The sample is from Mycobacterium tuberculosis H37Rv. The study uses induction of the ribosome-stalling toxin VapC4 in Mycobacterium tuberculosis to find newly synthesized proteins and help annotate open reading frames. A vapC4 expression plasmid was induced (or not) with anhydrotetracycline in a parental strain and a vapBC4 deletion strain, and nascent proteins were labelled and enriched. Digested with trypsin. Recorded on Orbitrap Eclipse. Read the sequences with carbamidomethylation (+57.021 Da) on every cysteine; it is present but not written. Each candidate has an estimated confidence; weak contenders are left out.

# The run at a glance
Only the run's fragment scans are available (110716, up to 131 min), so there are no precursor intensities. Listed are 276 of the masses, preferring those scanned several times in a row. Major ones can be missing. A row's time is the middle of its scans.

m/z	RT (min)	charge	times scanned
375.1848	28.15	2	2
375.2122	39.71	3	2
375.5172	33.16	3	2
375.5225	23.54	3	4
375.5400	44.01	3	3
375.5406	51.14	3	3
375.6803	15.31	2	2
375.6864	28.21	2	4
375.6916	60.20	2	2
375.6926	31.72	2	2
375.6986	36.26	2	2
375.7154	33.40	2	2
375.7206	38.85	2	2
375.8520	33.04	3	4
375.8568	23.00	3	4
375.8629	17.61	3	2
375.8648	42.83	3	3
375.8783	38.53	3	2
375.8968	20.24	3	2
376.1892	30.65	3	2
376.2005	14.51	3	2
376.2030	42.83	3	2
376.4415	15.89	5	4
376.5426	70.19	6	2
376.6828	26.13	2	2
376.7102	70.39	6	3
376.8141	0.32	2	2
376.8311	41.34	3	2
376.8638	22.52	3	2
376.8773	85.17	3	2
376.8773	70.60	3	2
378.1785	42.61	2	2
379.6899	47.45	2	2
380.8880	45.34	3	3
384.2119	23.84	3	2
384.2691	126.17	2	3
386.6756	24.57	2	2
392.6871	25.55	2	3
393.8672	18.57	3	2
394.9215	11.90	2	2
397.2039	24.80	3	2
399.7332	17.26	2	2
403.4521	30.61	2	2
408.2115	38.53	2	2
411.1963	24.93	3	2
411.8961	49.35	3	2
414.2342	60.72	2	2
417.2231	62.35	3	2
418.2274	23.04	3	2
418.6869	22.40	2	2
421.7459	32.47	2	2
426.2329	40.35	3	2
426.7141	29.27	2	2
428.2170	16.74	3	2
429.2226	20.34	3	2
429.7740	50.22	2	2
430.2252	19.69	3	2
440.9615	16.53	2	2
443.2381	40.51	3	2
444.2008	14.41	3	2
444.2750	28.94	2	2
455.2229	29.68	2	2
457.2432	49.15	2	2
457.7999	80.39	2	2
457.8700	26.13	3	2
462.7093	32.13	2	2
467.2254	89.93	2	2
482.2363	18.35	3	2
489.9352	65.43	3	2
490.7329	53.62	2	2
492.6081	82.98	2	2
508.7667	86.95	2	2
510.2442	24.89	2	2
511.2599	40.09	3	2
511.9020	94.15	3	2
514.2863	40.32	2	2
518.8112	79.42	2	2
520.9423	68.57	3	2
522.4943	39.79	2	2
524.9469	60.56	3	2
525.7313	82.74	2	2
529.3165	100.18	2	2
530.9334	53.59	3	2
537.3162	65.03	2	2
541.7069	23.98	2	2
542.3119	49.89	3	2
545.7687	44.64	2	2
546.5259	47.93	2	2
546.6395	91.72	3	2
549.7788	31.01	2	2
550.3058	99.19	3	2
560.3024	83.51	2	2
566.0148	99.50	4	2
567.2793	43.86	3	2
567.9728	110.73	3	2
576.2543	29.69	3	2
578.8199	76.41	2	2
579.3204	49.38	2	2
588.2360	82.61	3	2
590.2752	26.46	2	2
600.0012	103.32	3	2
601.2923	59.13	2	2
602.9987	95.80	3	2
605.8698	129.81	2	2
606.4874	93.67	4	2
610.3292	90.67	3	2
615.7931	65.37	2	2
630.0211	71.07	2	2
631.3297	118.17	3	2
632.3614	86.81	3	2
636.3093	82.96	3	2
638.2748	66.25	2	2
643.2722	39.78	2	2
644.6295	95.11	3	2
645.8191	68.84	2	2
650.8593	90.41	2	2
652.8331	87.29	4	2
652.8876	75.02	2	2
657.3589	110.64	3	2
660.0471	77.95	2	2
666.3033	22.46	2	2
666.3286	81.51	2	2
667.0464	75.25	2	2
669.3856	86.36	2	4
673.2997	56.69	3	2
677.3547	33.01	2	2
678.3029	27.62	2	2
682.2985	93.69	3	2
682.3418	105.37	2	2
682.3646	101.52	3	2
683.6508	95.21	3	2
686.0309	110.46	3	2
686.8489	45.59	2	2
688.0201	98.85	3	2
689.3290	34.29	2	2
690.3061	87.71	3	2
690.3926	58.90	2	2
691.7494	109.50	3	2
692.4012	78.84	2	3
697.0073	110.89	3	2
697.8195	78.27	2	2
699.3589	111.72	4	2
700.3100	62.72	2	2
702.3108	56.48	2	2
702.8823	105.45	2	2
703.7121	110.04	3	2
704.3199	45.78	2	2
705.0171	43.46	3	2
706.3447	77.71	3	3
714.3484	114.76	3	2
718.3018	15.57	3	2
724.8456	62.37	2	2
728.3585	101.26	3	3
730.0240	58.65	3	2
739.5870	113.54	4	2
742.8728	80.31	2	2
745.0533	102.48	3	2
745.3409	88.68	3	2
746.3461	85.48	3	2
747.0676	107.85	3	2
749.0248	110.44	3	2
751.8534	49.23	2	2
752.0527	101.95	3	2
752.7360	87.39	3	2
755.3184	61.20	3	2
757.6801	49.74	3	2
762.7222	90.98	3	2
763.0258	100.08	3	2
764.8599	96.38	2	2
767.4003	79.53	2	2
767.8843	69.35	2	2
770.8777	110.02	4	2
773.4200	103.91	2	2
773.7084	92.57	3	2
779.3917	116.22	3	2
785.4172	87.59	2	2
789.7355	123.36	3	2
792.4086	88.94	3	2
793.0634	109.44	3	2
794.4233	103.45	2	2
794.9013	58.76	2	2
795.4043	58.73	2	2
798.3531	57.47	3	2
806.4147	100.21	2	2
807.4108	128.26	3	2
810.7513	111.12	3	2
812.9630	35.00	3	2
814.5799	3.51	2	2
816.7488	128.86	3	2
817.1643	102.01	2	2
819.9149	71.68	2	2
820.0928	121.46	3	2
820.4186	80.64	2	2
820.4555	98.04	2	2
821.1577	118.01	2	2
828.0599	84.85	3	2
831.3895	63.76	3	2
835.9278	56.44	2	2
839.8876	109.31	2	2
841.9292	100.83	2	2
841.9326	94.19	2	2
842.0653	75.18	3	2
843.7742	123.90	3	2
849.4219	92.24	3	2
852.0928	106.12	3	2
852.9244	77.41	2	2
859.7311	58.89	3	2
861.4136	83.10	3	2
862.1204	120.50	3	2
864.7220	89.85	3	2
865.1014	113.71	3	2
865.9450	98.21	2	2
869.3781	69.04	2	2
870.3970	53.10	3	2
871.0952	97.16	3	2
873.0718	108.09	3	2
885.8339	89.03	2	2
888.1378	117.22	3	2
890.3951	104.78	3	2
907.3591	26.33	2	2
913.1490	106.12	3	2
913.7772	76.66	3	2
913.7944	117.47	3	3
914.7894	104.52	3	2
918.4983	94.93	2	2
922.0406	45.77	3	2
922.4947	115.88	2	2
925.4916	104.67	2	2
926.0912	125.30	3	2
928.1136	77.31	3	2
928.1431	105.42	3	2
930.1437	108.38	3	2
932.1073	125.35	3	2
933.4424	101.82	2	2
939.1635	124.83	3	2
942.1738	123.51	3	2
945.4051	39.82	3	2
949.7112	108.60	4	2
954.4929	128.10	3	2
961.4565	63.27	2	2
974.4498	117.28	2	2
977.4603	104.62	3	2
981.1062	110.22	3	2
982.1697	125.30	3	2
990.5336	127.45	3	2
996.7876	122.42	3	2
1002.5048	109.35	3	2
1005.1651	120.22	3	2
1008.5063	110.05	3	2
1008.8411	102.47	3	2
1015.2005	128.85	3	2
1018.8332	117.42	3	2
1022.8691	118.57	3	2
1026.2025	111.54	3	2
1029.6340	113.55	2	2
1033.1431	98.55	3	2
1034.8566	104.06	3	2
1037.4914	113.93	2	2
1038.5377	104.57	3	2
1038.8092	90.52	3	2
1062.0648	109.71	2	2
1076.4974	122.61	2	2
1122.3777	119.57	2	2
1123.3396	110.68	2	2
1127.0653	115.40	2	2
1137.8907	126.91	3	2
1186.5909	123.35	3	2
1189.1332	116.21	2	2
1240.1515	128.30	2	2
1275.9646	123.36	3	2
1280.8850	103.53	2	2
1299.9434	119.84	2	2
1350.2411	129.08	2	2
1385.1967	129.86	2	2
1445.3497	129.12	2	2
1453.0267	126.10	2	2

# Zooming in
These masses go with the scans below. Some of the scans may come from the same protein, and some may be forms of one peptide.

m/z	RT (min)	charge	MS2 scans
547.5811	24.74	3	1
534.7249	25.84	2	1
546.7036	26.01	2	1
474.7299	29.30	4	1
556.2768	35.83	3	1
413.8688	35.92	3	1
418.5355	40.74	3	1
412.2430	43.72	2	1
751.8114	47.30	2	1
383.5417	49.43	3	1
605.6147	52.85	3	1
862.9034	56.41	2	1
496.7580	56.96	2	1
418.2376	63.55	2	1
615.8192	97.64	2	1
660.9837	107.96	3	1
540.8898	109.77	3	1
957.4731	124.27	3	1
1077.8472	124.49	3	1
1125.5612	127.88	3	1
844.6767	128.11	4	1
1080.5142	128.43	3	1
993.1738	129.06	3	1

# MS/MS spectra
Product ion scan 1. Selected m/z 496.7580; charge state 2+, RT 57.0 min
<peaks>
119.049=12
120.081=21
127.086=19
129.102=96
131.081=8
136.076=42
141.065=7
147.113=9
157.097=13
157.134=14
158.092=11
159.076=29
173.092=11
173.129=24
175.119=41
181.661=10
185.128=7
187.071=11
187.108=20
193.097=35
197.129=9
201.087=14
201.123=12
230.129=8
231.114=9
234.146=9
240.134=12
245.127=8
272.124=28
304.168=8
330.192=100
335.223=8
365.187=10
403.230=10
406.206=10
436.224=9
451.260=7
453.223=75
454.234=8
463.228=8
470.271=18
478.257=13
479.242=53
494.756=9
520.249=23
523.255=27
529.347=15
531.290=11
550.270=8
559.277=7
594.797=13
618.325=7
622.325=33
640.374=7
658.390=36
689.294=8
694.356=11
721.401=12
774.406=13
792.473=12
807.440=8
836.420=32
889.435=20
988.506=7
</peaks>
Rank 1: GVDVVSAMSK - 99%
Ion assignments:
| m/z | ion |
|---|---|
| 129.10 | a2 |
| 147.11 | y1 |
| 157.10 | b2 |
| 234.15 | y2 |
| 272.12 | b3 |
| 365.19 | y3 |
| 436.22 | y4 |
| 523.26 | y5 |
| 622.33 | y6 |
| 836.42 | y8 |
Probably co-isolated: DALAEVDDKQLDR/3 at m/z 496.58, with y1 175.12, b2 187.07, y3 403.23, y4 531.29, y7 889.44, y8 988.51

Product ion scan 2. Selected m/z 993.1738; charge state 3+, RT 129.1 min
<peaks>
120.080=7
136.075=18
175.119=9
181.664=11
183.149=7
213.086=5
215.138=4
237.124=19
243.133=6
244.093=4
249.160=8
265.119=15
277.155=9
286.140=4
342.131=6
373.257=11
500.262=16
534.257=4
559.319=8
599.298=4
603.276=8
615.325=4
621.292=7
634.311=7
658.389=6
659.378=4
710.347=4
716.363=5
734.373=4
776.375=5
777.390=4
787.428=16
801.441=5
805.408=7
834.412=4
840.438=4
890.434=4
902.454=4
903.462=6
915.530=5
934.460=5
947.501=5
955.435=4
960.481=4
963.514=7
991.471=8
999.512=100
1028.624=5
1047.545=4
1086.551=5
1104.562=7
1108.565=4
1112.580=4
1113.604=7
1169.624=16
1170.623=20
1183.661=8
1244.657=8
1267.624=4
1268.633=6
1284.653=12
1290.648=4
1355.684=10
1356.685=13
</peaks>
Rank 1: TYVADALAADLYLEIADGLPDEVADVVR - 99%
Ion assignments:
| m/z | ion |
|---|---|
| 136.08 | immonium Y |
| 175.12 | y1 |
| 213.09 | internal PD |
| 215.14 | internal LE-CO |
| 237.12 | a2 |
| 243.13 | internal LE |
| 244.09 | internal ADG |
| 249.16 | internal LY-CO |
| 265.12 | b2 |
| 277.16 | internal LY |
| 286.14 | internal VAD |
| 342.13 | internal PDE |
| 373.26 | y3 |
| 500.26 | y9^2+ |
| 559.32 | y5 |
| 603.28 | b6-H2O |
| 621.29 | b6 |
| 634.31 | y12-NH3^2+ |
| 658.39 | y6 |
| 716.36 | b7-H2O |
| 734.37 | b7 |
| 787.43 | y7 |
| 805.41 | b8 |
| 902.45 | y8 |
| 991.47 | b10 |
| 999.51 | y9 |
| 1086.55 | b11-H2O |
| 1104.56 | b11 |
| 1112.58 | y10 |
| 1169.62 | y11 |
| 1170.62 | y22-NH3^2+ |
| 1267.62 | b12 |
| 1268.63 | b12 M+1 |
| 1284.65 | y12 |
| 1355.68 | y13 |
| 1356.69 | y13 M+1 |

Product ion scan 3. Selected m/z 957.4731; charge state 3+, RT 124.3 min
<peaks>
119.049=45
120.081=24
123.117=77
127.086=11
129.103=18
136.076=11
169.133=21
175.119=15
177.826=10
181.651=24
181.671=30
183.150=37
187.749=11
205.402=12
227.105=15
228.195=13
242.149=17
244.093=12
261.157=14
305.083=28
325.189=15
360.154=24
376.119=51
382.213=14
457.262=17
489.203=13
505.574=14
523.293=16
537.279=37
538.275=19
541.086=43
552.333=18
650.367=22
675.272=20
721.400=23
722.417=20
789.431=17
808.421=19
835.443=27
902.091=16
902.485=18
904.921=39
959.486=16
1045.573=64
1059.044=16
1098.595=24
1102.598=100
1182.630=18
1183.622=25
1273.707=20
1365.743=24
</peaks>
Rank 1: LMPDFWEFPTVSM[+15.9949]GLGPLNAIYQAR as its M+1 isotope - 85%
Ion assignments:
| m/z | ion |
|---|---|
| 120.08 | immonium F |
| 136.08 | immonium Y |
| 175.12 | y1 |
| 325.19 | internal PLN |
| 360.15 | internal PDF |
| 523.29 | y9^2+ |
| 537.28 | y4 |
| 650.37 | y5 |
| 721.40 | y6 |
| 835.44 | y7 |
| 1045.57 | y9 |
| 1102.60 | y10 |

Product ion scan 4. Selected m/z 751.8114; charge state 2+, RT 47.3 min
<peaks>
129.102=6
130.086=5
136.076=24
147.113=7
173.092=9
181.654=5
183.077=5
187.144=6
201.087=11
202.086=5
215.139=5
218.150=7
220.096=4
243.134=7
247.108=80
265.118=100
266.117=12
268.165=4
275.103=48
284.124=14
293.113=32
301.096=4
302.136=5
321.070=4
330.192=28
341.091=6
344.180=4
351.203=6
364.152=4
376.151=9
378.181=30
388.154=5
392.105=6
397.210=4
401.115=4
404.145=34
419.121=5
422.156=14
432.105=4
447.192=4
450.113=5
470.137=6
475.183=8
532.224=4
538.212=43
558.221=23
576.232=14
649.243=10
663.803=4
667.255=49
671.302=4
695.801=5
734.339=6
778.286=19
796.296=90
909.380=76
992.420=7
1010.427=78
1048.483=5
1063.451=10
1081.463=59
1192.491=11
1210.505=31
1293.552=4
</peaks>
Rank 1: EYEATLEECCAK - 99%
Ion assignments:
| m/z | ion |
|---|---|
| 129.10 | y1-H2O |
| 130.09 | y1-NH3 |
| 136.08 | immonium Y |
| 147.11 | y1 |
| 173.09 | internal AT |
| 183.08 | internal EA-H2O |
| 187.14 | internal TL-CO |
| 201.09 | internal EA |
| 215.14 | internal TL |
| 218.15 | y2 |
| 243.13 | internal LE |
| 265.12 | a2 |
| 275.10 | b2-H2O |
| 284.12 | internal EAT-H2O |
| 293.11 | b2 |
| 302.14 | internal EAT |
| 321.07 | internal CC |
| 344.18 | internal TLE |
| 364.15 | internal YEA |
| 378.18 | y3 |
| 392.11 | internal CCA |
| 401.12 | internal EEC-H2O |
| 404.15 | b3-H2O |
| 419.12 | internal EEC |
| 422.16 | b3 |
| 450.11 | internal ECC |
| 475.18 | b4-H2O |
| 538.21 | y4 |
| 576.23 | b5-H2O |
| 649.24 | y5-H2O |
| 667.26 | y5 |
| 778.29 | y6-H2O |
| 796.30 | y6 |
| 909.38 | y7 |
| 992.42 | y8-H2O |
| 1010.43 | y8 |
| 1063.45 | y9-H2O |
| 1081.46 | y9 |
| 1192.49 | y10-H2O |
| 1210.51 | y10 |

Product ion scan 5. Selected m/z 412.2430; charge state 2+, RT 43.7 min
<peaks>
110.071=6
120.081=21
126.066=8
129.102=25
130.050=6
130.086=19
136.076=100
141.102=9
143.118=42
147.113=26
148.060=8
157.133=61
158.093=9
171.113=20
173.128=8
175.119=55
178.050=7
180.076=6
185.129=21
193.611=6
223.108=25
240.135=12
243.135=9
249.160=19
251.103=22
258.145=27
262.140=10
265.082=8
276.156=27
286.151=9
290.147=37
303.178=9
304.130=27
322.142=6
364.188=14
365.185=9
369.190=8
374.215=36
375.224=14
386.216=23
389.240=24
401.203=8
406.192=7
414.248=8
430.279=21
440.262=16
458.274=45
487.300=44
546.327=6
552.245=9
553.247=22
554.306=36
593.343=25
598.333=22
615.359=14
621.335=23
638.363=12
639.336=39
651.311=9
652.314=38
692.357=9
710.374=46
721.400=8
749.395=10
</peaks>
Rank 1: IGVPAPGGR - 95%
Ion assignments:
| m/z | ion |
|---|---|
| 143.12 | a2 |
| 158.09 | y1-NH3 |
| 171.11 | b2 |
| 175.12 | y1 |
| 193.61 | y4^2+ |
| 369.19 | y4-NH3 |
| 386.22 | y4 |
| 554.31 | y6 |
Probably co-isolated: RLSTYQLAQR/3 at m/z 412.57, with y2 303.18, y3 374.22, b4 458.27, y4 487.30, y5 615.36, b5 621.34, b6 749.40

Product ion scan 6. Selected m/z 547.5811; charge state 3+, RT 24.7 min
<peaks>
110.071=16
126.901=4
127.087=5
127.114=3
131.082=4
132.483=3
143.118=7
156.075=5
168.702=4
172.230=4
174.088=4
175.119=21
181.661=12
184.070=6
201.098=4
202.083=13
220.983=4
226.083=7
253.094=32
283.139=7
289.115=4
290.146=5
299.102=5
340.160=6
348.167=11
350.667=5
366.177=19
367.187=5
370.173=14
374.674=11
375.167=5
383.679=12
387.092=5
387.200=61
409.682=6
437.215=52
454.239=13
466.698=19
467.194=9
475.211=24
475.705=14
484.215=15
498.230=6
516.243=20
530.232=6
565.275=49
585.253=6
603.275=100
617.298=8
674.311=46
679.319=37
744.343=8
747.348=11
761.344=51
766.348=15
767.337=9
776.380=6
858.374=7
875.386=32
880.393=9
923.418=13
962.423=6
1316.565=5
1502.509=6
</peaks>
Rank 1: HDLAQNSNSASEPDR - 99%
Ion assignments:
| m/z | ion |
|---|---|
| 110.07 | immonium H |
| 174.09 | internal NS-CO |
| 175.12 | y1 |
| 184.07 | internal NS-H2O |
| 202.08 | internal NS |
| 253.09 | b2 |
| 283.14 | b5^2+ |
| 289.12 | internal SNS |
| 290.15 | y2 |
| 340.16 | b6^2+ |
| 348.17 | b3-H2O |
| 366.18 | b3 |
| 370.17 | y3-NH3 |
| 374.67 | b7-H2O^2+ |
| 375.17 | b7-NH3^2+ |
| 383.68 | b7^2+ |
| 387.20 | y3 |
| 437.22 | b4 |
| 475.21 | b9-H2O^2+ |
| 475.71 | b9-NH3^2+ |
| 484.22 | b9^2+ |
| 498.23 | y4-H2O |
| 516.24 | y4 |
| 565.28 | b5 |
| 603.28 | y5 |
| 674.31 | y6 |
| 679.32 | b6 |
| 761.34 | y7 |
| 766.35 | b7 |
| 875.39 | y8 |
| 880.39 | b8 |
| 962.42 | y9 |

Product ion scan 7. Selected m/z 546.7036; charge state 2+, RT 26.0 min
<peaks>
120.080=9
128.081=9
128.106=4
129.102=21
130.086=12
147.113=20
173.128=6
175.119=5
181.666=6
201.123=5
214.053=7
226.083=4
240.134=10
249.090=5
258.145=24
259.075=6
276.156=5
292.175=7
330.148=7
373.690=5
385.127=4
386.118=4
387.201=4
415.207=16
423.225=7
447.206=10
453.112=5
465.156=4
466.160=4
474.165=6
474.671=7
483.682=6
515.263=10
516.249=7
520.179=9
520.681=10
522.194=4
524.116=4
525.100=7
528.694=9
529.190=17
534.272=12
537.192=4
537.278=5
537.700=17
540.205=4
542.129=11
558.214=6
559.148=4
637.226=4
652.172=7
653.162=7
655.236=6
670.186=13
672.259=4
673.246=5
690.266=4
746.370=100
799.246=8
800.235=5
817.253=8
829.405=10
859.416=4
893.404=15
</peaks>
Rank 1: QNCDQFEK and an aluminium ion in place of three protons (+23.958 Da), position not fixed by the fragments - 90%
Ion assignments:
| m/z | ion |
|---|---|
| 120.08 | immonium F |
| 129.10 | y1-H2O |
| 130.09 | y1-NH3 |
| 147.11 | y1 |
| 226.08 | b2-NH3 |
| 258.15 | y2-H2O |
| 276.16 | y2 |
| 385.13 | b3-H2O |
| 386.12 | b3-NH3 |
| 423.23 | y3 |
| 474.17 | y7-NH3^2+ |
| 474.67 | y7-NH3^2+ M+1 |
| 524.12 | b4-H2O |
| 525.10 | b4-NH3 |
| 537.70 | precursor-H2O^2+ |
| 542.13 | b4 |
| 652.17 | b5-H2O |
| 653.16 | b5-NH3 |
| 670.19 | b5 |
| 672.26 | y5-H2O |
| 673.25 | y5-NH3 |
| 690.27 | y5 |
| 799.25 | b6-H2O |
| 800.24 | b6-NH3 |
| 817.25 | b6 |

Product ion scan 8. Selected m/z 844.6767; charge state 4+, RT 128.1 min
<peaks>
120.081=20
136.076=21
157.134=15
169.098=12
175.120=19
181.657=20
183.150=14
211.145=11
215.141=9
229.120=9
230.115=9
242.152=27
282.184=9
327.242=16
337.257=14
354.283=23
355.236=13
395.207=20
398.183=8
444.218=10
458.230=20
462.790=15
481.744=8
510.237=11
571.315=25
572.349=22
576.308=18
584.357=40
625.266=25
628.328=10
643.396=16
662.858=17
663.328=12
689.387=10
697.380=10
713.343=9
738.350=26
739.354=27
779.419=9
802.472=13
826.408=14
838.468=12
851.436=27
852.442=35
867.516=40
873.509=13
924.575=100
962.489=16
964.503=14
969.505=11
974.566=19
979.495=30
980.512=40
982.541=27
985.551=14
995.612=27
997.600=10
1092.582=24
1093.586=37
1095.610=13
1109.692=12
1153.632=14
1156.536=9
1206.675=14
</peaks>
Rank 1: YFNTDAESQVVAVLEALAGDGEIDPSVPVAAAR as its M+1 isotope - 60%
Ion assignments:
| m/z | ion |
|---|---|
| 120.08 | immonium F |
| 136.08 | immonium Y |
| 175.12 | y1 |
| 584.36 | y6 |
| 867.52 | y9 |
| 982.54 | y10 |
| 1095.61 | y11 |
| 1206.68 | y12-H2O |

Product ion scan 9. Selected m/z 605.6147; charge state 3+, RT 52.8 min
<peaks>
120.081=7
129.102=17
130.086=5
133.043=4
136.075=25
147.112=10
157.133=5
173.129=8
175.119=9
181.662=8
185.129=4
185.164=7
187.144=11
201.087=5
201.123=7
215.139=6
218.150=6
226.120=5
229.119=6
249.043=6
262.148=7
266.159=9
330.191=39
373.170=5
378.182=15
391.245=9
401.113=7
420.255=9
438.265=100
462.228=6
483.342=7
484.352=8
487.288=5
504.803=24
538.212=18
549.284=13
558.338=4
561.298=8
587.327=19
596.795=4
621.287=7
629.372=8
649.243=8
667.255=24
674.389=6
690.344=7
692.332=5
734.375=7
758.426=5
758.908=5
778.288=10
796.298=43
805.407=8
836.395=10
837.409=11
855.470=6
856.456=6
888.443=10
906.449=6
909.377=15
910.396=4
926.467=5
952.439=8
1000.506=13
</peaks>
Relative to scan 4, this peptide measures about 312.21 Da heavier. Shared peaks include scan 4's y1, y2, y3, y4, y5, y6 and y7. Moved by the same mass: that scan's b3 to 734.38 (b6 here).
Rank 1: LAKEYEATLEECCAK - 99%
Ion assignments:
| m/z | ion |
|---|---|
| 129.10 | y1-H2O |
| 130.09 | y1-NH3 |
| 133.04 | immonium C(cam) |
| 136.08 | immonium Y |
| 147.11 | y1 |
| 157.13 | a2 |
| 185.13 | b2 |
| 201.12 | y2-NH3 |
| 218.15 | y2 |
| 378.18 | y3 |
| 538.21 | y4 |
| 587.33 | b5-H2O |
| 649.24 | y5-H2O |
| 667.26 | y5 |
| 734.38 | b6 |
| 778.29 | y6-H2O |
| 796.30 | y6 |
| 805.41 | b7 |
| 888.44 | b8-H2O |
| 906.45 | b8 |
| 909.38 | y7 |

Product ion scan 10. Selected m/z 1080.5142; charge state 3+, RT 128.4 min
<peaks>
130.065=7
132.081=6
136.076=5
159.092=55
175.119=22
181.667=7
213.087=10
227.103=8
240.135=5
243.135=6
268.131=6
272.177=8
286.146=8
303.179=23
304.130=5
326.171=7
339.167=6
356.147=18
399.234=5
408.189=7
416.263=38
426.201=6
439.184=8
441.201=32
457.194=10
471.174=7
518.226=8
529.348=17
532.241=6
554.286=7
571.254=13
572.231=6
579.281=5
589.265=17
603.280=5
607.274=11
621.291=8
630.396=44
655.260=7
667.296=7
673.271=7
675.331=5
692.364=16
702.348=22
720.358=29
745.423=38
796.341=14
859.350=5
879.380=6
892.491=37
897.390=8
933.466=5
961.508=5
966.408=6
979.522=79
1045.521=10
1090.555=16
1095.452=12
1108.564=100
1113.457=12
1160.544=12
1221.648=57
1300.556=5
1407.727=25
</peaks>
Rank 1: EGVASYLPDIDPEETSEWLESFDTLLQR - 99%
Ion assignments:
| m/z | ion |
|---|---|
| 136.08 | immonium Y |
| 159.09 | immonium W |
| 175.12 | y1 |
| 213.09 | internal PD |
| 227.10 | internal PE |
| 243.14 | internal LE |
| 268.13 | b3-H2O |
| 303.18 | y2 |
| 326.17 | internal LPD |
| 339.17 | b4-H2O |
| 356.15 | internal PEE |
| 399.23 | y3-NH3 |
| 416.26 | y3 |
| 426.20 | b5-H2O |
| 441.20 | internal PDID |
| 457.19 | internal PEET |
| 471.17 | internal DPEE |
| 529.35 | y4 |
| 579.28 | a6 |
| 589.27 | b6-H2O |
| 607.27 | b6 |
| 630.40 | y5 |
| 667.30 | internal PDIDPE |
| 673.27 | internal PEETSE |
| 692.36 | a7 |
| 702.35 | b7-H2O |
| 720.36 | b7 |
| 745.42 | y6 |
| 892.49 | y7 |
| 961.51 | y8-H2O |
| 979.52 | y8 |
| 1045.52 | b10 |
| 1090.56 | y9-H2O |
| 1108.56 | y9 |
| 1160.54 | b11 |
| 1221.65 | y10 |
| 1407.73 | y11 |

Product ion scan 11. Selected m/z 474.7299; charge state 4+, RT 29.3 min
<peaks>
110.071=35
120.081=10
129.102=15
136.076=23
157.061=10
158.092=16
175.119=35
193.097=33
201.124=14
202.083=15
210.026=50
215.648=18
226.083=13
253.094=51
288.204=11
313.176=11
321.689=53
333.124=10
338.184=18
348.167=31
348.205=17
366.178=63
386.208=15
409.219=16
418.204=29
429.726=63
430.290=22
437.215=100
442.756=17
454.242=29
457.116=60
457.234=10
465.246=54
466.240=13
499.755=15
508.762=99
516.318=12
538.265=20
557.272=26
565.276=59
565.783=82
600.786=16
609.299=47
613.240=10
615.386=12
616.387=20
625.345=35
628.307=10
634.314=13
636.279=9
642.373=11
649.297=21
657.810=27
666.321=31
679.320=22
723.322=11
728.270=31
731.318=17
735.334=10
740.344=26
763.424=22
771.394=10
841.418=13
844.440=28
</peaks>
Relative to scan 6, the neutral mass is about 255.17 Da heavier. Shared peaks include that scan's b2, b3, b4, b5, b6 and y1. Shifted by that mass: that scan's y3 to 642.37 (y5 here).
Rank 1: HDLAQNSNSASEPDRVR - 99%
Ion assignments:
| m/z | ion |
|---|---|
| 110.07 | immonium H |
| 158.09 | y1-NH3 |
| 175.12 | y1 |
| 202.08 | internal NS |
| 215.65 | y3^2+ |
| 253.09 | b2 |
| 313.18 | y5-NH3^2+ |
| 321.69 | y5^2+ |
| 338.18 | a3 |
| 348.17 | b3-H2O |
| 366.18 | b3 |
| 386.21 | y6^2+ |
| 409.22 | a4 |
| 429.73 | y7^2+ |
| 430.29 | y3 |
| 437.22 | b4 |
| 465.25 | y8^2+ |
| 499.76 | y9-H2O^2+ |
| 508.76 | y9^2+ |
| 557.27 | y10-NH3^2+ |
| 565.28 | b5 |
| 565.78 | y10^2+ |
| 600.79 | y11-NH3^2+ |
| 609.30 | y11^2+ |
| 625.35 | y5-NH3 |
| 642.37 | y5 |
| 657.81 | y12-NH3^2+ |
| 666.32 | y12^2+ |
| 679.32 | b6 |
| 841.42 | y7-NH3 |

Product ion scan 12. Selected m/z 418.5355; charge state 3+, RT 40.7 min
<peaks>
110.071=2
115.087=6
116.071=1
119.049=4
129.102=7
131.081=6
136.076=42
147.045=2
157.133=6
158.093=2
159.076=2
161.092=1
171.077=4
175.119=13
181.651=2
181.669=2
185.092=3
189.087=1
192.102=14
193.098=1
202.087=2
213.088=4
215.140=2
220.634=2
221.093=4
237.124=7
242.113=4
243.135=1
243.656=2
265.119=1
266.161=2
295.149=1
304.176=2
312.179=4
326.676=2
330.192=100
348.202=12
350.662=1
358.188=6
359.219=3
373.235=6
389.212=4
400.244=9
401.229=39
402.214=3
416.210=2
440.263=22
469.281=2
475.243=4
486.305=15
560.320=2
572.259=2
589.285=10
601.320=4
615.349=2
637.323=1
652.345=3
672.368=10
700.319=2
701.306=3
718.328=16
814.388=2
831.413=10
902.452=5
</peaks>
Rank 1: YTSALENYHR - 99%
Ion assignments:
| m/z | ion |
|---|---|
| 110.07 | immonium H |
| 136.08 | immonium Y |
| 158.09 | y1-NH3 |
| 175.12 | y1 |
| 237.12 | a2 |
| 265.12 | b2 |
| 295.15 | y4^2+ |
| 312.18 | y2 |
| 350.66 | y5-H2O^2+ |
| 416.21 | y6^2+ |
| 475.24 | y3 |
| 572.26 | y4-NH3 |
| 589.29 | y4 |
| 700.32 | y5-H2O |
| 701.31 | y5-NH3 |
| 718.33 | y5 |
| 814.39 | y6-NH3 |
| 831.41 | y6 |
| 902.45 | y7 |

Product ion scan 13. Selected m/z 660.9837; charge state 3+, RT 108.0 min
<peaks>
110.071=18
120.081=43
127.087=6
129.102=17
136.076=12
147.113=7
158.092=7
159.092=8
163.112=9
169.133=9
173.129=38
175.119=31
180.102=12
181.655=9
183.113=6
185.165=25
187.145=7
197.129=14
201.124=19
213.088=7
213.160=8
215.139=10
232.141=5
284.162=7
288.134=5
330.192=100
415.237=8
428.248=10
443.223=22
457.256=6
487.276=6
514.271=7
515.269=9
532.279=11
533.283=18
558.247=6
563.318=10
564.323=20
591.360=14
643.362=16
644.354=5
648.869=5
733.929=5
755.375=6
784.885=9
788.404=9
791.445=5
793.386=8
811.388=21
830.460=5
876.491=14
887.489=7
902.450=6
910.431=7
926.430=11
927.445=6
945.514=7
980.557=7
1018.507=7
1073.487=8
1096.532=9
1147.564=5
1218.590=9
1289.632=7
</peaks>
Rank 1: ISMASMAAAEMGHYELLR - 90%
Ion assignments:
| m/z | ion |
|---|---|
| 110.07 | immonium H |
| 136.08 | immonium Y |
| 158.09 | y1-NH3 |
| 173.13 | a2 |
| 175.12 | y1 |
| 183.11 | b2-H2O |
| 201.12 | b2 |
| 830.46 | y6 |
| 887.49 | y7 |
| 1018.51 | y8 |
| 1147.56 | y9 |
| 1218.59 | y10 |
| 1289.63 | y11 |

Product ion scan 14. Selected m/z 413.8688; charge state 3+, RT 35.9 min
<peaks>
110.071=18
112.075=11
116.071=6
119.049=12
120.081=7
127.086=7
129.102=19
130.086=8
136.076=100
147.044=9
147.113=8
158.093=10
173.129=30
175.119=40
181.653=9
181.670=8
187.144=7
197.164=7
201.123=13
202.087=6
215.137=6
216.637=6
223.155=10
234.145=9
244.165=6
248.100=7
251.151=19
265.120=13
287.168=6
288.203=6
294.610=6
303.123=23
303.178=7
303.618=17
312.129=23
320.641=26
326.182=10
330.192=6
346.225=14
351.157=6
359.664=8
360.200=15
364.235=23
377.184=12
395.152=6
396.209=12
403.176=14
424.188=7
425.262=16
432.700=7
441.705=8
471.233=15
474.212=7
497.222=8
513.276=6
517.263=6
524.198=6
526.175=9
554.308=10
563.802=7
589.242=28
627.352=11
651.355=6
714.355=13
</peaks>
Rank 1: RMDADPEHLR - 99%
Ion assignments:
| m/z | ion |
|---|---|
| 110.07 | immonium H |
| 158.09 | y1-NH3 |
| 175.12 | y1 |
| 288.20 | y2 |
| 326.18 | y5^2+ |
| 403.18 | b3 |
| 425.26 | y3 |
| 474.21 | b4 |
| 554.31 | y4 |
| 589.24 | b5 |
| 651.36 | y5 |

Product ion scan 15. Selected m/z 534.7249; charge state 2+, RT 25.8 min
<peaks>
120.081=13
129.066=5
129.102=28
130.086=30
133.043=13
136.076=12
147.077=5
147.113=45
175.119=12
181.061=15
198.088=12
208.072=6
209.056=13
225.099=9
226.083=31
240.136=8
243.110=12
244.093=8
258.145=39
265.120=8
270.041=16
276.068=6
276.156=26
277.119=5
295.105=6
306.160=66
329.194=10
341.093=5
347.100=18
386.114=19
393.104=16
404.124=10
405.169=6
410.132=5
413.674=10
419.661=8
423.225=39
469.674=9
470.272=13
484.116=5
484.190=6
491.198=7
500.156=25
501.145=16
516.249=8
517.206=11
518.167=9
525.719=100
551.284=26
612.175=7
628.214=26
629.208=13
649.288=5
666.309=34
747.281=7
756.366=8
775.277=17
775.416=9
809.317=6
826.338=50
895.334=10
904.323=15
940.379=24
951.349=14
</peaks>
Relative to scan 7, the neutral mass is about 23.96 Da lighter. Shared peaks include that scan's y1, y2 and y3. Moved by the same mass: scan 7's b4 to 518.17, y5 to 666.31.
Rank 1: QNCDQFEK - 99%
Ion assignments:
| m/z | ion |
|---|---|
| 120.08 | immonium F |
| 129.10 | y1-H2O |
| 130.09 | y1-NH3 |
| 133.04 | immonium C(cam) |
| 147.11 | y1 |
| 225.10 | b2-H2O |
| 226.08 | b2-NH3 |
| 243.11 | b2 |
| 244.09 | internal DQ |
| 258.15 | y2-H2O |
| 276.16 | y2 |
| 277.12 | internal FE |
| 386.11 | b3-NH3 |
| 404.12 | internal CDQ |
| 413.67 | y6^2+ |
| 423.23 | y3 |
| 500.16 | b4-H2O |
| 501.15 | b4-NH3 |
| 518.17 | b4 |
| 525.72 | precursor-H2O^2+ |
| 551.28 | y4 |
| 628.21 | b5-H2O |
| 649.29 | y5-NH3 |
| 666.31 | y5 |
| 775.28 | b6-H2O |
| 809.32 | y6-NH3 |
| 826.34 | y6 |
| 904.32 | b7-H2O |
| 940.38 | y7 |

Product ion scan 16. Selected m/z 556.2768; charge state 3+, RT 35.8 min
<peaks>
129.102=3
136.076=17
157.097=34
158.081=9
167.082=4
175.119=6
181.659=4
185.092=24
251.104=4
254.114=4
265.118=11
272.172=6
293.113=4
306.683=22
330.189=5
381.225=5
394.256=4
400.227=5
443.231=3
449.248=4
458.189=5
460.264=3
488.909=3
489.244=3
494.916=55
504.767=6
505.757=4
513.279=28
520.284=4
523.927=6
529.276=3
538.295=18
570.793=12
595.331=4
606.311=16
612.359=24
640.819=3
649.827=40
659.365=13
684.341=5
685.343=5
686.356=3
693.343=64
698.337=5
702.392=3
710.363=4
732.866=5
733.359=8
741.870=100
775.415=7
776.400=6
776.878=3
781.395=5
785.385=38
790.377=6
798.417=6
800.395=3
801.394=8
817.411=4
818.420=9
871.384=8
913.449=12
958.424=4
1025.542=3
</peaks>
Rank 1: PSPSSADQVADSPRPR - 99%
Ion assignments:
| m/z | ion |
|---|---|
| 157.10 | a2 |
| 167.08 | b2-H2O |
| 175.12 | y1 |
| 185.09 | b2 |
| 272.17 | y2 |
| 306.68 | y5^2+ |
| 449.25 | y8^2+ |
| 458.19 | internal PSSAD |
| 494.92 | y14^3+ |
| 504.77 | y9-NH3^2+ |
| 513.28 | y9^2+ |
| 523.93 | y15^3+ |
| 570.79 | y10^2+ |
| 595.33 | y5-NH3 |
| 606.31 | y11^2+ |
| 612.36 | y5 |
| 640.82 | y12-H2O^2+ |
| 649.83 | y12^2+ |
| 684.34 | y13-H2O^2+ |
| 693.34 | y13^2+ |
| 698.34 | b14^2+ |
| 710.36 | y6-NH3 |
| 732.87 | y14-H2O^2+ |
| 733.36 | y14-NH3^2+ |
| 741.87 | y14^2+ |
| 776.88 | y15-NH3^2+ |
| 781.40 | y7-NH3 |
| 785.39 | y15^2+ |
| 798.42 | y7 |
| 1025.54 | y9 |

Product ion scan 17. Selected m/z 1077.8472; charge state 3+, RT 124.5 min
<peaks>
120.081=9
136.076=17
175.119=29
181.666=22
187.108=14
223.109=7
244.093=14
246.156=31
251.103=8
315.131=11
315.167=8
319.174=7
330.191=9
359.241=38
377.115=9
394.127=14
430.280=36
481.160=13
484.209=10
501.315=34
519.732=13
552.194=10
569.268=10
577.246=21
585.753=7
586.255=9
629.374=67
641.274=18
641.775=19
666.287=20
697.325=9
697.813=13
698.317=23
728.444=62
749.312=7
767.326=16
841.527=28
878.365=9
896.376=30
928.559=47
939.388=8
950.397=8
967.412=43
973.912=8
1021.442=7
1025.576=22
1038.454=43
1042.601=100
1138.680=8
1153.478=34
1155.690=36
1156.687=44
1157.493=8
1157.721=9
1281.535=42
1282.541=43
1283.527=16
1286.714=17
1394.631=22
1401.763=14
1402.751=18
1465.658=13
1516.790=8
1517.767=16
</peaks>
Rank 1: DVADHQTEAADQIASYDDMLNSLVQAALAR - 99%
Ion assignments:
| m/z | ion |
|---|---|
| 136.08 | immonium Y |
| 175.12 | y1 |
| 187.11 | a2 |
| 223.11 | internal SY-CO |
| 244.09 | internal DQ |
| 246.16 | y2 |
| 251.10 | internal SY |
| 315.13 | internal ADQ |
| 315.17 | internal LNS |
| 359.24 | y3 |
| 394.13 | internal YDD |
| 430.28 | y4 |
| 481.16 | internal SYDD |
| 484.21 | b9^2+ |
| 501.32 | y5 |
| 519.73 | b10^2+ |
| 577.25 | b11^2+ |
| 629.37 | y6 |
| 641.27 | b12^2+ |
| 641.78 | b12^2+ M+1 |
| 666.29 | b6 |
| 697.81 | b13^2+ |
| 728.44 | y7 |
| 767.33 | b7 |
| 841.53 | y8 |
| 878.37 | b8-H2O |
| 896.38 | b8 |
| 928.56 | y9 |
| 950.40 | b9-NH3 |
| 967.41 | b9 |
| 1025.58 | y10-NH3 |
| 1038.45 | b10 |
| 1042.60 | y10 |
| 1153.48 | b11 |
| 1155.69 | y11 |
| 1156.69 | y11 M+1 |
| 1281.54 | b12 |
| 1282.54 | b12 M+1 |
| 1286.71 | y12 |
| 1394.63 | b13 |
| 1401.76 | y13 |
| 1465.66 | b14 |
| 1516.79 | y14 |

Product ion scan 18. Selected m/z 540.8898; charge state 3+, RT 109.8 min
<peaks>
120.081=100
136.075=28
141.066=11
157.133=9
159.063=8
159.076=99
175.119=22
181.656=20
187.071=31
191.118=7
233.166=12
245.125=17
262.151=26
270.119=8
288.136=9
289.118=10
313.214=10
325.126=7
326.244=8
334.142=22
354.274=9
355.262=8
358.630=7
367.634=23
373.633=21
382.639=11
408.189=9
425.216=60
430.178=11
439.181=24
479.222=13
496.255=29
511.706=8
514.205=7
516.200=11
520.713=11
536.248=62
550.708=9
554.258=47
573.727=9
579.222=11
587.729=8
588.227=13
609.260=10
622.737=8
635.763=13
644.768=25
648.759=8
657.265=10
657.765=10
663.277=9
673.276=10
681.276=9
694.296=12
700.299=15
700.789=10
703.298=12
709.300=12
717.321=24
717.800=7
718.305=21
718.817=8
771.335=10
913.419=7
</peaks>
Rank 1: unassigned

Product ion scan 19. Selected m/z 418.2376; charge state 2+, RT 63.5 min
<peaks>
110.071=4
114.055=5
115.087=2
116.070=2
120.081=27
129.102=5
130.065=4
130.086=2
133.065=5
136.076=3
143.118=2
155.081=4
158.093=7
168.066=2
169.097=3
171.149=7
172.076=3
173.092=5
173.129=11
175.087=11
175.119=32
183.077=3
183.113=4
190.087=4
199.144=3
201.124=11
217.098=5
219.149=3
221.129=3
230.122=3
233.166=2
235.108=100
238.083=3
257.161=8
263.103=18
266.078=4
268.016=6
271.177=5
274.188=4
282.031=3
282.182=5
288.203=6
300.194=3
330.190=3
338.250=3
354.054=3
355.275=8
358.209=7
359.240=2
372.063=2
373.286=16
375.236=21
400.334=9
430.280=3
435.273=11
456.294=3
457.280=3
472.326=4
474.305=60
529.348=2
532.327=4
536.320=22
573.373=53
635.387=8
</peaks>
Rank 1: DFVVTVR - 99%
Ion assignments:
| m/z | ion |
|---|---|
| 120.08 | immonium F |
| 158.09 | y1-NH3 |
| 171.15 | internal VV-CO |
| 173.13 | internal VT-CO |
| 175.12 | y1 |
| 183.11 | internal VT-H2O |
| 199.14 | internal VV |
| 201.12 | internal VT |
| 235.11 | a2 |
| 257.16 | y2-NH3 |
| 263.10 | b2 |
| 274.19 | y2 |
| 282.18 | internal VVT-H2O |
| 300.19 | internal VVT |
| 358.21 | y3-NH3 |
| 375.24 | y3 |
| 456.29 | y4-H2O |
| 457.28 | y4-NH3 |
| 474.31 | y4 |
| 573.37 | y5 |

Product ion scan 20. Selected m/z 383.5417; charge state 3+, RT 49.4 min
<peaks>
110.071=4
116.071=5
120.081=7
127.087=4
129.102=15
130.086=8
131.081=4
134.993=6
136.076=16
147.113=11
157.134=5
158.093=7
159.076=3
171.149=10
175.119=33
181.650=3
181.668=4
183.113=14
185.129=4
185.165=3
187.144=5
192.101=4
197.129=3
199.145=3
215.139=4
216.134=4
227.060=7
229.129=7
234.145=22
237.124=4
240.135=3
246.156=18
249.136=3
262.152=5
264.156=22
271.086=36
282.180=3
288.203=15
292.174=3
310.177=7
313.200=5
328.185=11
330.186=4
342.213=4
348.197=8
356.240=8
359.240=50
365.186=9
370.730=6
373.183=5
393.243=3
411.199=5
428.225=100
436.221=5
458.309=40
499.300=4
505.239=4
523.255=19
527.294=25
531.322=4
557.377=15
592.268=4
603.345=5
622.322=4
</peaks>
Compared with scan 1, the neutral mass is about 156.10 Da heavier. The peaks in common include scan 1's y1, y2, y3, y4, y5 and y6. Moved by the same mass: scan 1's b2 to 313.20 (b3 here), b3 to 428.23 (b4 here).
Rank 1: RGVDVVSAMSK - 99%
Ion assignments:
| m/z | ion |
|---|---|
| 129.10 | y1-H2O |
| 130.09 | y1-NH3 |
| 147.11 | y1 |
| 216.13 | y2-H2O |
| 234.15 | y2 |
| 313.20 | b3 |
| 348.20 | b7-H2O^2+ |
| 365.19 | y3 |
| 411.20 | b4-NH3 |
| 428.23 | b4 |
| 436.22 | y4 |
| 499.30 | a5 |
| 505.24 | y5-H2O |
| 523.26 | y5 |
| 527.29 | b5 |
| 622.32 | y6 |

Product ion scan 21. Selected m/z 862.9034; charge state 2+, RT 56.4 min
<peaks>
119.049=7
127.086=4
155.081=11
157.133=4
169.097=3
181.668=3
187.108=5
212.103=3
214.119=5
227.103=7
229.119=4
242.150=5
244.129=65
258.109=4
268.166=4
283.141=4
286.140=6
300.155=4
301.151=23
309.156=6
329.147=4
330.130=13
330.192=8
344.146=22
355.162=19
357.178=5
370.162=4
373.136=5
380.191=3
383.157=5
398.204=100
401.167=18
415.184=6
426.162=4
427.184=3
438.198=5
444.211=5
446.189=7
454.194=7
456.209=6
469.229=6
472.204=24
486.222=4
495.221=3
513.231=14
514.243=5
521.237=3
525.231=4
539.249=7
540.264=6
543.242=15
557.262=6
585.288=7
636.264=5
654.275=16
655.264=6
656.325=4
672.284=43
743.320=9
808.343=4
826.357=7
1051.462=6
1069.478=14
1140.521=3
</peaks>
Rank 1: IDDVAAAPEQTTDPGPGA - 99%
Ion assignments:
| m/z | ion |
|---|---|
| 127.09 | internal PG-CO |
| 155.08 | internal PG |
| 169.10 | internal AP |
| 212.10 | internal GPG |
| 214.12 | internal AAA |
| 227.10 | internal PE |
| 229.12 | b2 |
| 242.15 | internal VAA |
| 244.13 | y3 |
| 258.11 | internal EQ |
| 283.14 | y4-H2O |
| 286.14 | internal DVA |
| 301.15 | y4 |
| 309.16 | internal PGPG |
| 330.13 | internal DDV |
| 344.15 | b3 |
| 355.16 | internal PEQ |
| 357.18 | internal DVAA |
| 398.20 | y5 |
| 401.17 | internal DDVA |
| 415.18 | internal TTDP |
| 446.19 | internal QTTD |
| 456.21 | internal PEQT |
| 495.22 | y6-H2O |
| 513.23 | y6 |
| 585.29 | b6 |
| 656.33 | b7 |
| 672.28 | internal PEQTTD |
| 826.36 | y9-NH3 |
| 1051.46 | y11-H2O |
| 1069.48 | y11 |
| 1140.52 | y12 |

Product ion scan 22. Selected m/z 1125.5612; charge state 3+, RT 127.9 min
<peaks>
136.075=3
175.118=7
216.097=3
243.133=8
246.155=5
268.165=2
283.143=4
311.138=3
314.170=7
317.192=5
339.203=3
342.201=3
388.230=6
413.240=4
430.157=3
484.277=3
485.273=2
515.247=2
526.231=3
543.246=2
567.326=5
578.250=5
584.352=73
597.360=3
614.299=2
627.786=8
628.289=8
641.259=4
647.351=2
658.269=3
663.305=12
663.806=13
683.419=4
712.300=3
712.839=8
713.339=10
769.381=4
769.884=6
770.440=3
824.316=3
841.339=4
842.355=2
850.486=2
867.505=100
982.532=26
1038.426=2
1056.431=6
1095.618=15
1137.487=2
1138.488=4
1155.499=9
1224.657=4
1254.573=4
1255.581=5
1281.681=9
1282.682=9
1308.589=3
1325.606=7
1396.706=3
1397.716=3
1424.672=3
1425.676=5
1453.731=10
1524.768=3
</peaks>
Rank 1: YFNTDAESQVVAVLEALAGDGEIDPSVPVAAAR - 99%
Ion assignments:
| m/z | ion |
|---|---|
| 136.08 | immonium Y |
| 175.12 | y1 |
| 216.10 | internal NT |
| 243.13 | internal LE |
| 246.16 | y2 |
| 268.17 | internal PVA |
| 283.14 | a2 |
| 311.14 | b2 |
| 314.17 | internal LEA |
| 317.19 | y3 |
| 339.20 | internal PVAA |
| 342.20 | internal VLE |
| 388.23 | y4 |
| 413.24 | internal AVLE |
| 526.23 | b4 |
| 567.33 | y6-NH3 |
| 584.35 | y6 |
| 641.26 | b5 |
| 683.42 | y7 |
| 712.30 | b6 |
| 824.32 | b7-NH3 |
| 841.34 | b7 |
| 850.49 | y9-NH3 |
| 867.51 | y9 |
| 982.53 | y10 |
| 1038.43 | b9-H2O |
| 1056.43 | b9 |
| 1095.62 | y11 |
| 1137.49 | b10-H2O |
| 1155.50 | b10 |
| 1224.66 | y12 |
| 1254.57 | b11 |
| 1255.58 | b11 M+1 |
| 1281.68 | y13 |
| 1282.68 | y13 M+1 |
| 1308.59 | b12-NH3 |
| 1325.61 | b12 |
| 1396.71 | y14 |
| 1397.72 | y14 M+1 |
| 1424.67 | b13 |
| 1425.68 | b13 M+1 |
| 1453.73 | y15 |
| 1524.77 | y16 |

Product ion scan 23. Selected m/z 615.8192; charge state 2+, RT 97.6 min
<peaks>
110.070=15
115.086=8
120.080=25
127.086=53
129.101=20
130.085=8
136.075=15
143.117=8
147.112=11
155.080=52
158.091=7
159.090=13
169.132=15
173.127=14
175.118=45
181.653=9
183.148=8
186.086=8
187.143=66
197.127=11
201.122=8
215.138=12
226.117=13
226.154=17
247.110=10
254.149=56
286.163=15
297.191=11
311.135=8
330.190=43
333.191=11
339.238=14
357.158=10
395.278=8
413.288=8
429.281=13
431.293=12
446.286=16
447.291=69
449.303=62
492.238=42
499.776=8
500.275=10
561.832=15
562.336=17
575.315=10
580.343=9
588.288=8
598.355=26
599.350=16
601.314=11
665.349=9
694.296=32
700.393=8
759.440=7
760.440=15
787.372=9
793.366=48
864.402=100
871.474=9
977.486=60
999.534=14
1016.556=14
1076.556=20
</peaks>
Rank 1: GPVIAVSDWMR - 99%
Ion assignments:
| m/z | ion |
|---|---|
| 127.09 | a2 |
| 155.08 | b2 |
| 158.09 | y1-NH3 |
| 159.09 | immonium W |
| 169.13 | internal PV-CO |
| 175.12 | y1 |
| 197.13 | internal PV |
| 226.15 | a3 |
| 254.15 | b3 |
| 492.24 | y3 |
| 694.30 | y5 |
| 793.37 | y6 |
| 864.40 | y7 |
| 977.49 | y8 |
| 1076.56 | y9 |

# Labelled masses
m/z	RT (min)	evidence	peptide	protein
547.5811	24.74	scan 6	HDLAQNSNSASEPDR	aceE
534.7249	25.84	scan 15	QNCDQFEK	ALB of Bos taurus, a contaminant
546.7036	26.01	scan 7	QNCDQFEK plus an aluminium ion in place of three protons (+23.958 Da), site not determined	ALB of Bos taurus, a contaminant
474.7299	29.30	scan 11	HDLAQNSNSASEPDRVR	aceE
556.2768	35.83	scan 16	PSPSSADQVADSPRPR	Conserved protein (O05856)
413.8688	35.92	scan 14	RMDADPEHLR	corA
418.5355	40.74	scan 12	YTSALENYHR	Conserved protein (O05856)
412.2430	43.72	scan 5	IGVPAPGGR	Rv1425
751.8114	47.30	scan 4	EYEATLEECCAK	ALB of Bos taurus, a contaminant
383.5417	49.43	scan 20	RGVDVVSAMSK	Conserved protein (O05856)
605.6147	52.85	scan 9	LAKEYEATLEECCAK	ALB of Bos taurus, a contaminant
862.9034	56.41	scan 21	IDDVAAAPEQTTDPGPGA	aceE
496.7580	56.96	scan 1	GVDVVSAMSK	Conserved protein (O05856)
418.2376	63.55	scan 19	DFVVTVR	corA
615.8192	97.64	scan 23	GPVIAVSDWMR	aceE
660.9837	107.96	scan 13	ISMASMAAAEMGHYELLR	Conserved protein (O05856)
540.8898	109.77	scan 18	unknown	-
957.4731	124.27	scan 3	LMPDFWEFPTVSM[+15.9949]GLGPLNAIYQAR as its M+1 isotope	aceE
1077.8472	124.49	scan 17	DVADHQTEAADQIASYDDMLNSLVQAALAR	corA
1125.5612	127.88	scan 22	YFNTDAESQVVAVLEALAGDGEIDPSVPVAAAR	aceE
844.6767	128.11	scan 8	YFNTDAESQVVAVLEALAGDGEIDPSVPVAAAR as its M+1 isotope (uncertain)	aceE, if the peptide is right
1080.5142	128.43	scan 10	EGVASYLPDIDPEETSEWLESFDTLLQR	aceE
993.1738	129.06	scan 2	TYVADALAADLYLEIADGLPDEVADVVR	Conserved protein (O05856)

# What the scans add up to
- Scans 1, 2, 12, 13, 16 and 20: 6 peptides of Conserved protein (Rv3210c, O05856). These scans cover residues 2-17, 57-74, 80-100 and 114-141 of its 231 residues.
- Scans 3, 6, 10, 11, 21, 22 and 23: 7 peptides of Pyruvate dehydrogenase E1 component (aceE, P9WIS9). These scans cover residues 8-24, 28-55, 212-236, 833-843, 877-909 and 913-930 of its 930 residues. Scan 8 may belong here too.
- Scans 4, 7, 9 and 15: 3 peptides of Albumin (ALB, P02769, Bos taurus), a common contaminant. These scans cover residues 372-386 and 413-420 of its 607 residues.
- Scans 14, 17 and 19: 3 peptides of Magnesium transport protein CorA (corA, O50455). These scans cover residues 150-156, 169-178 and 268-297 of its 366 residues.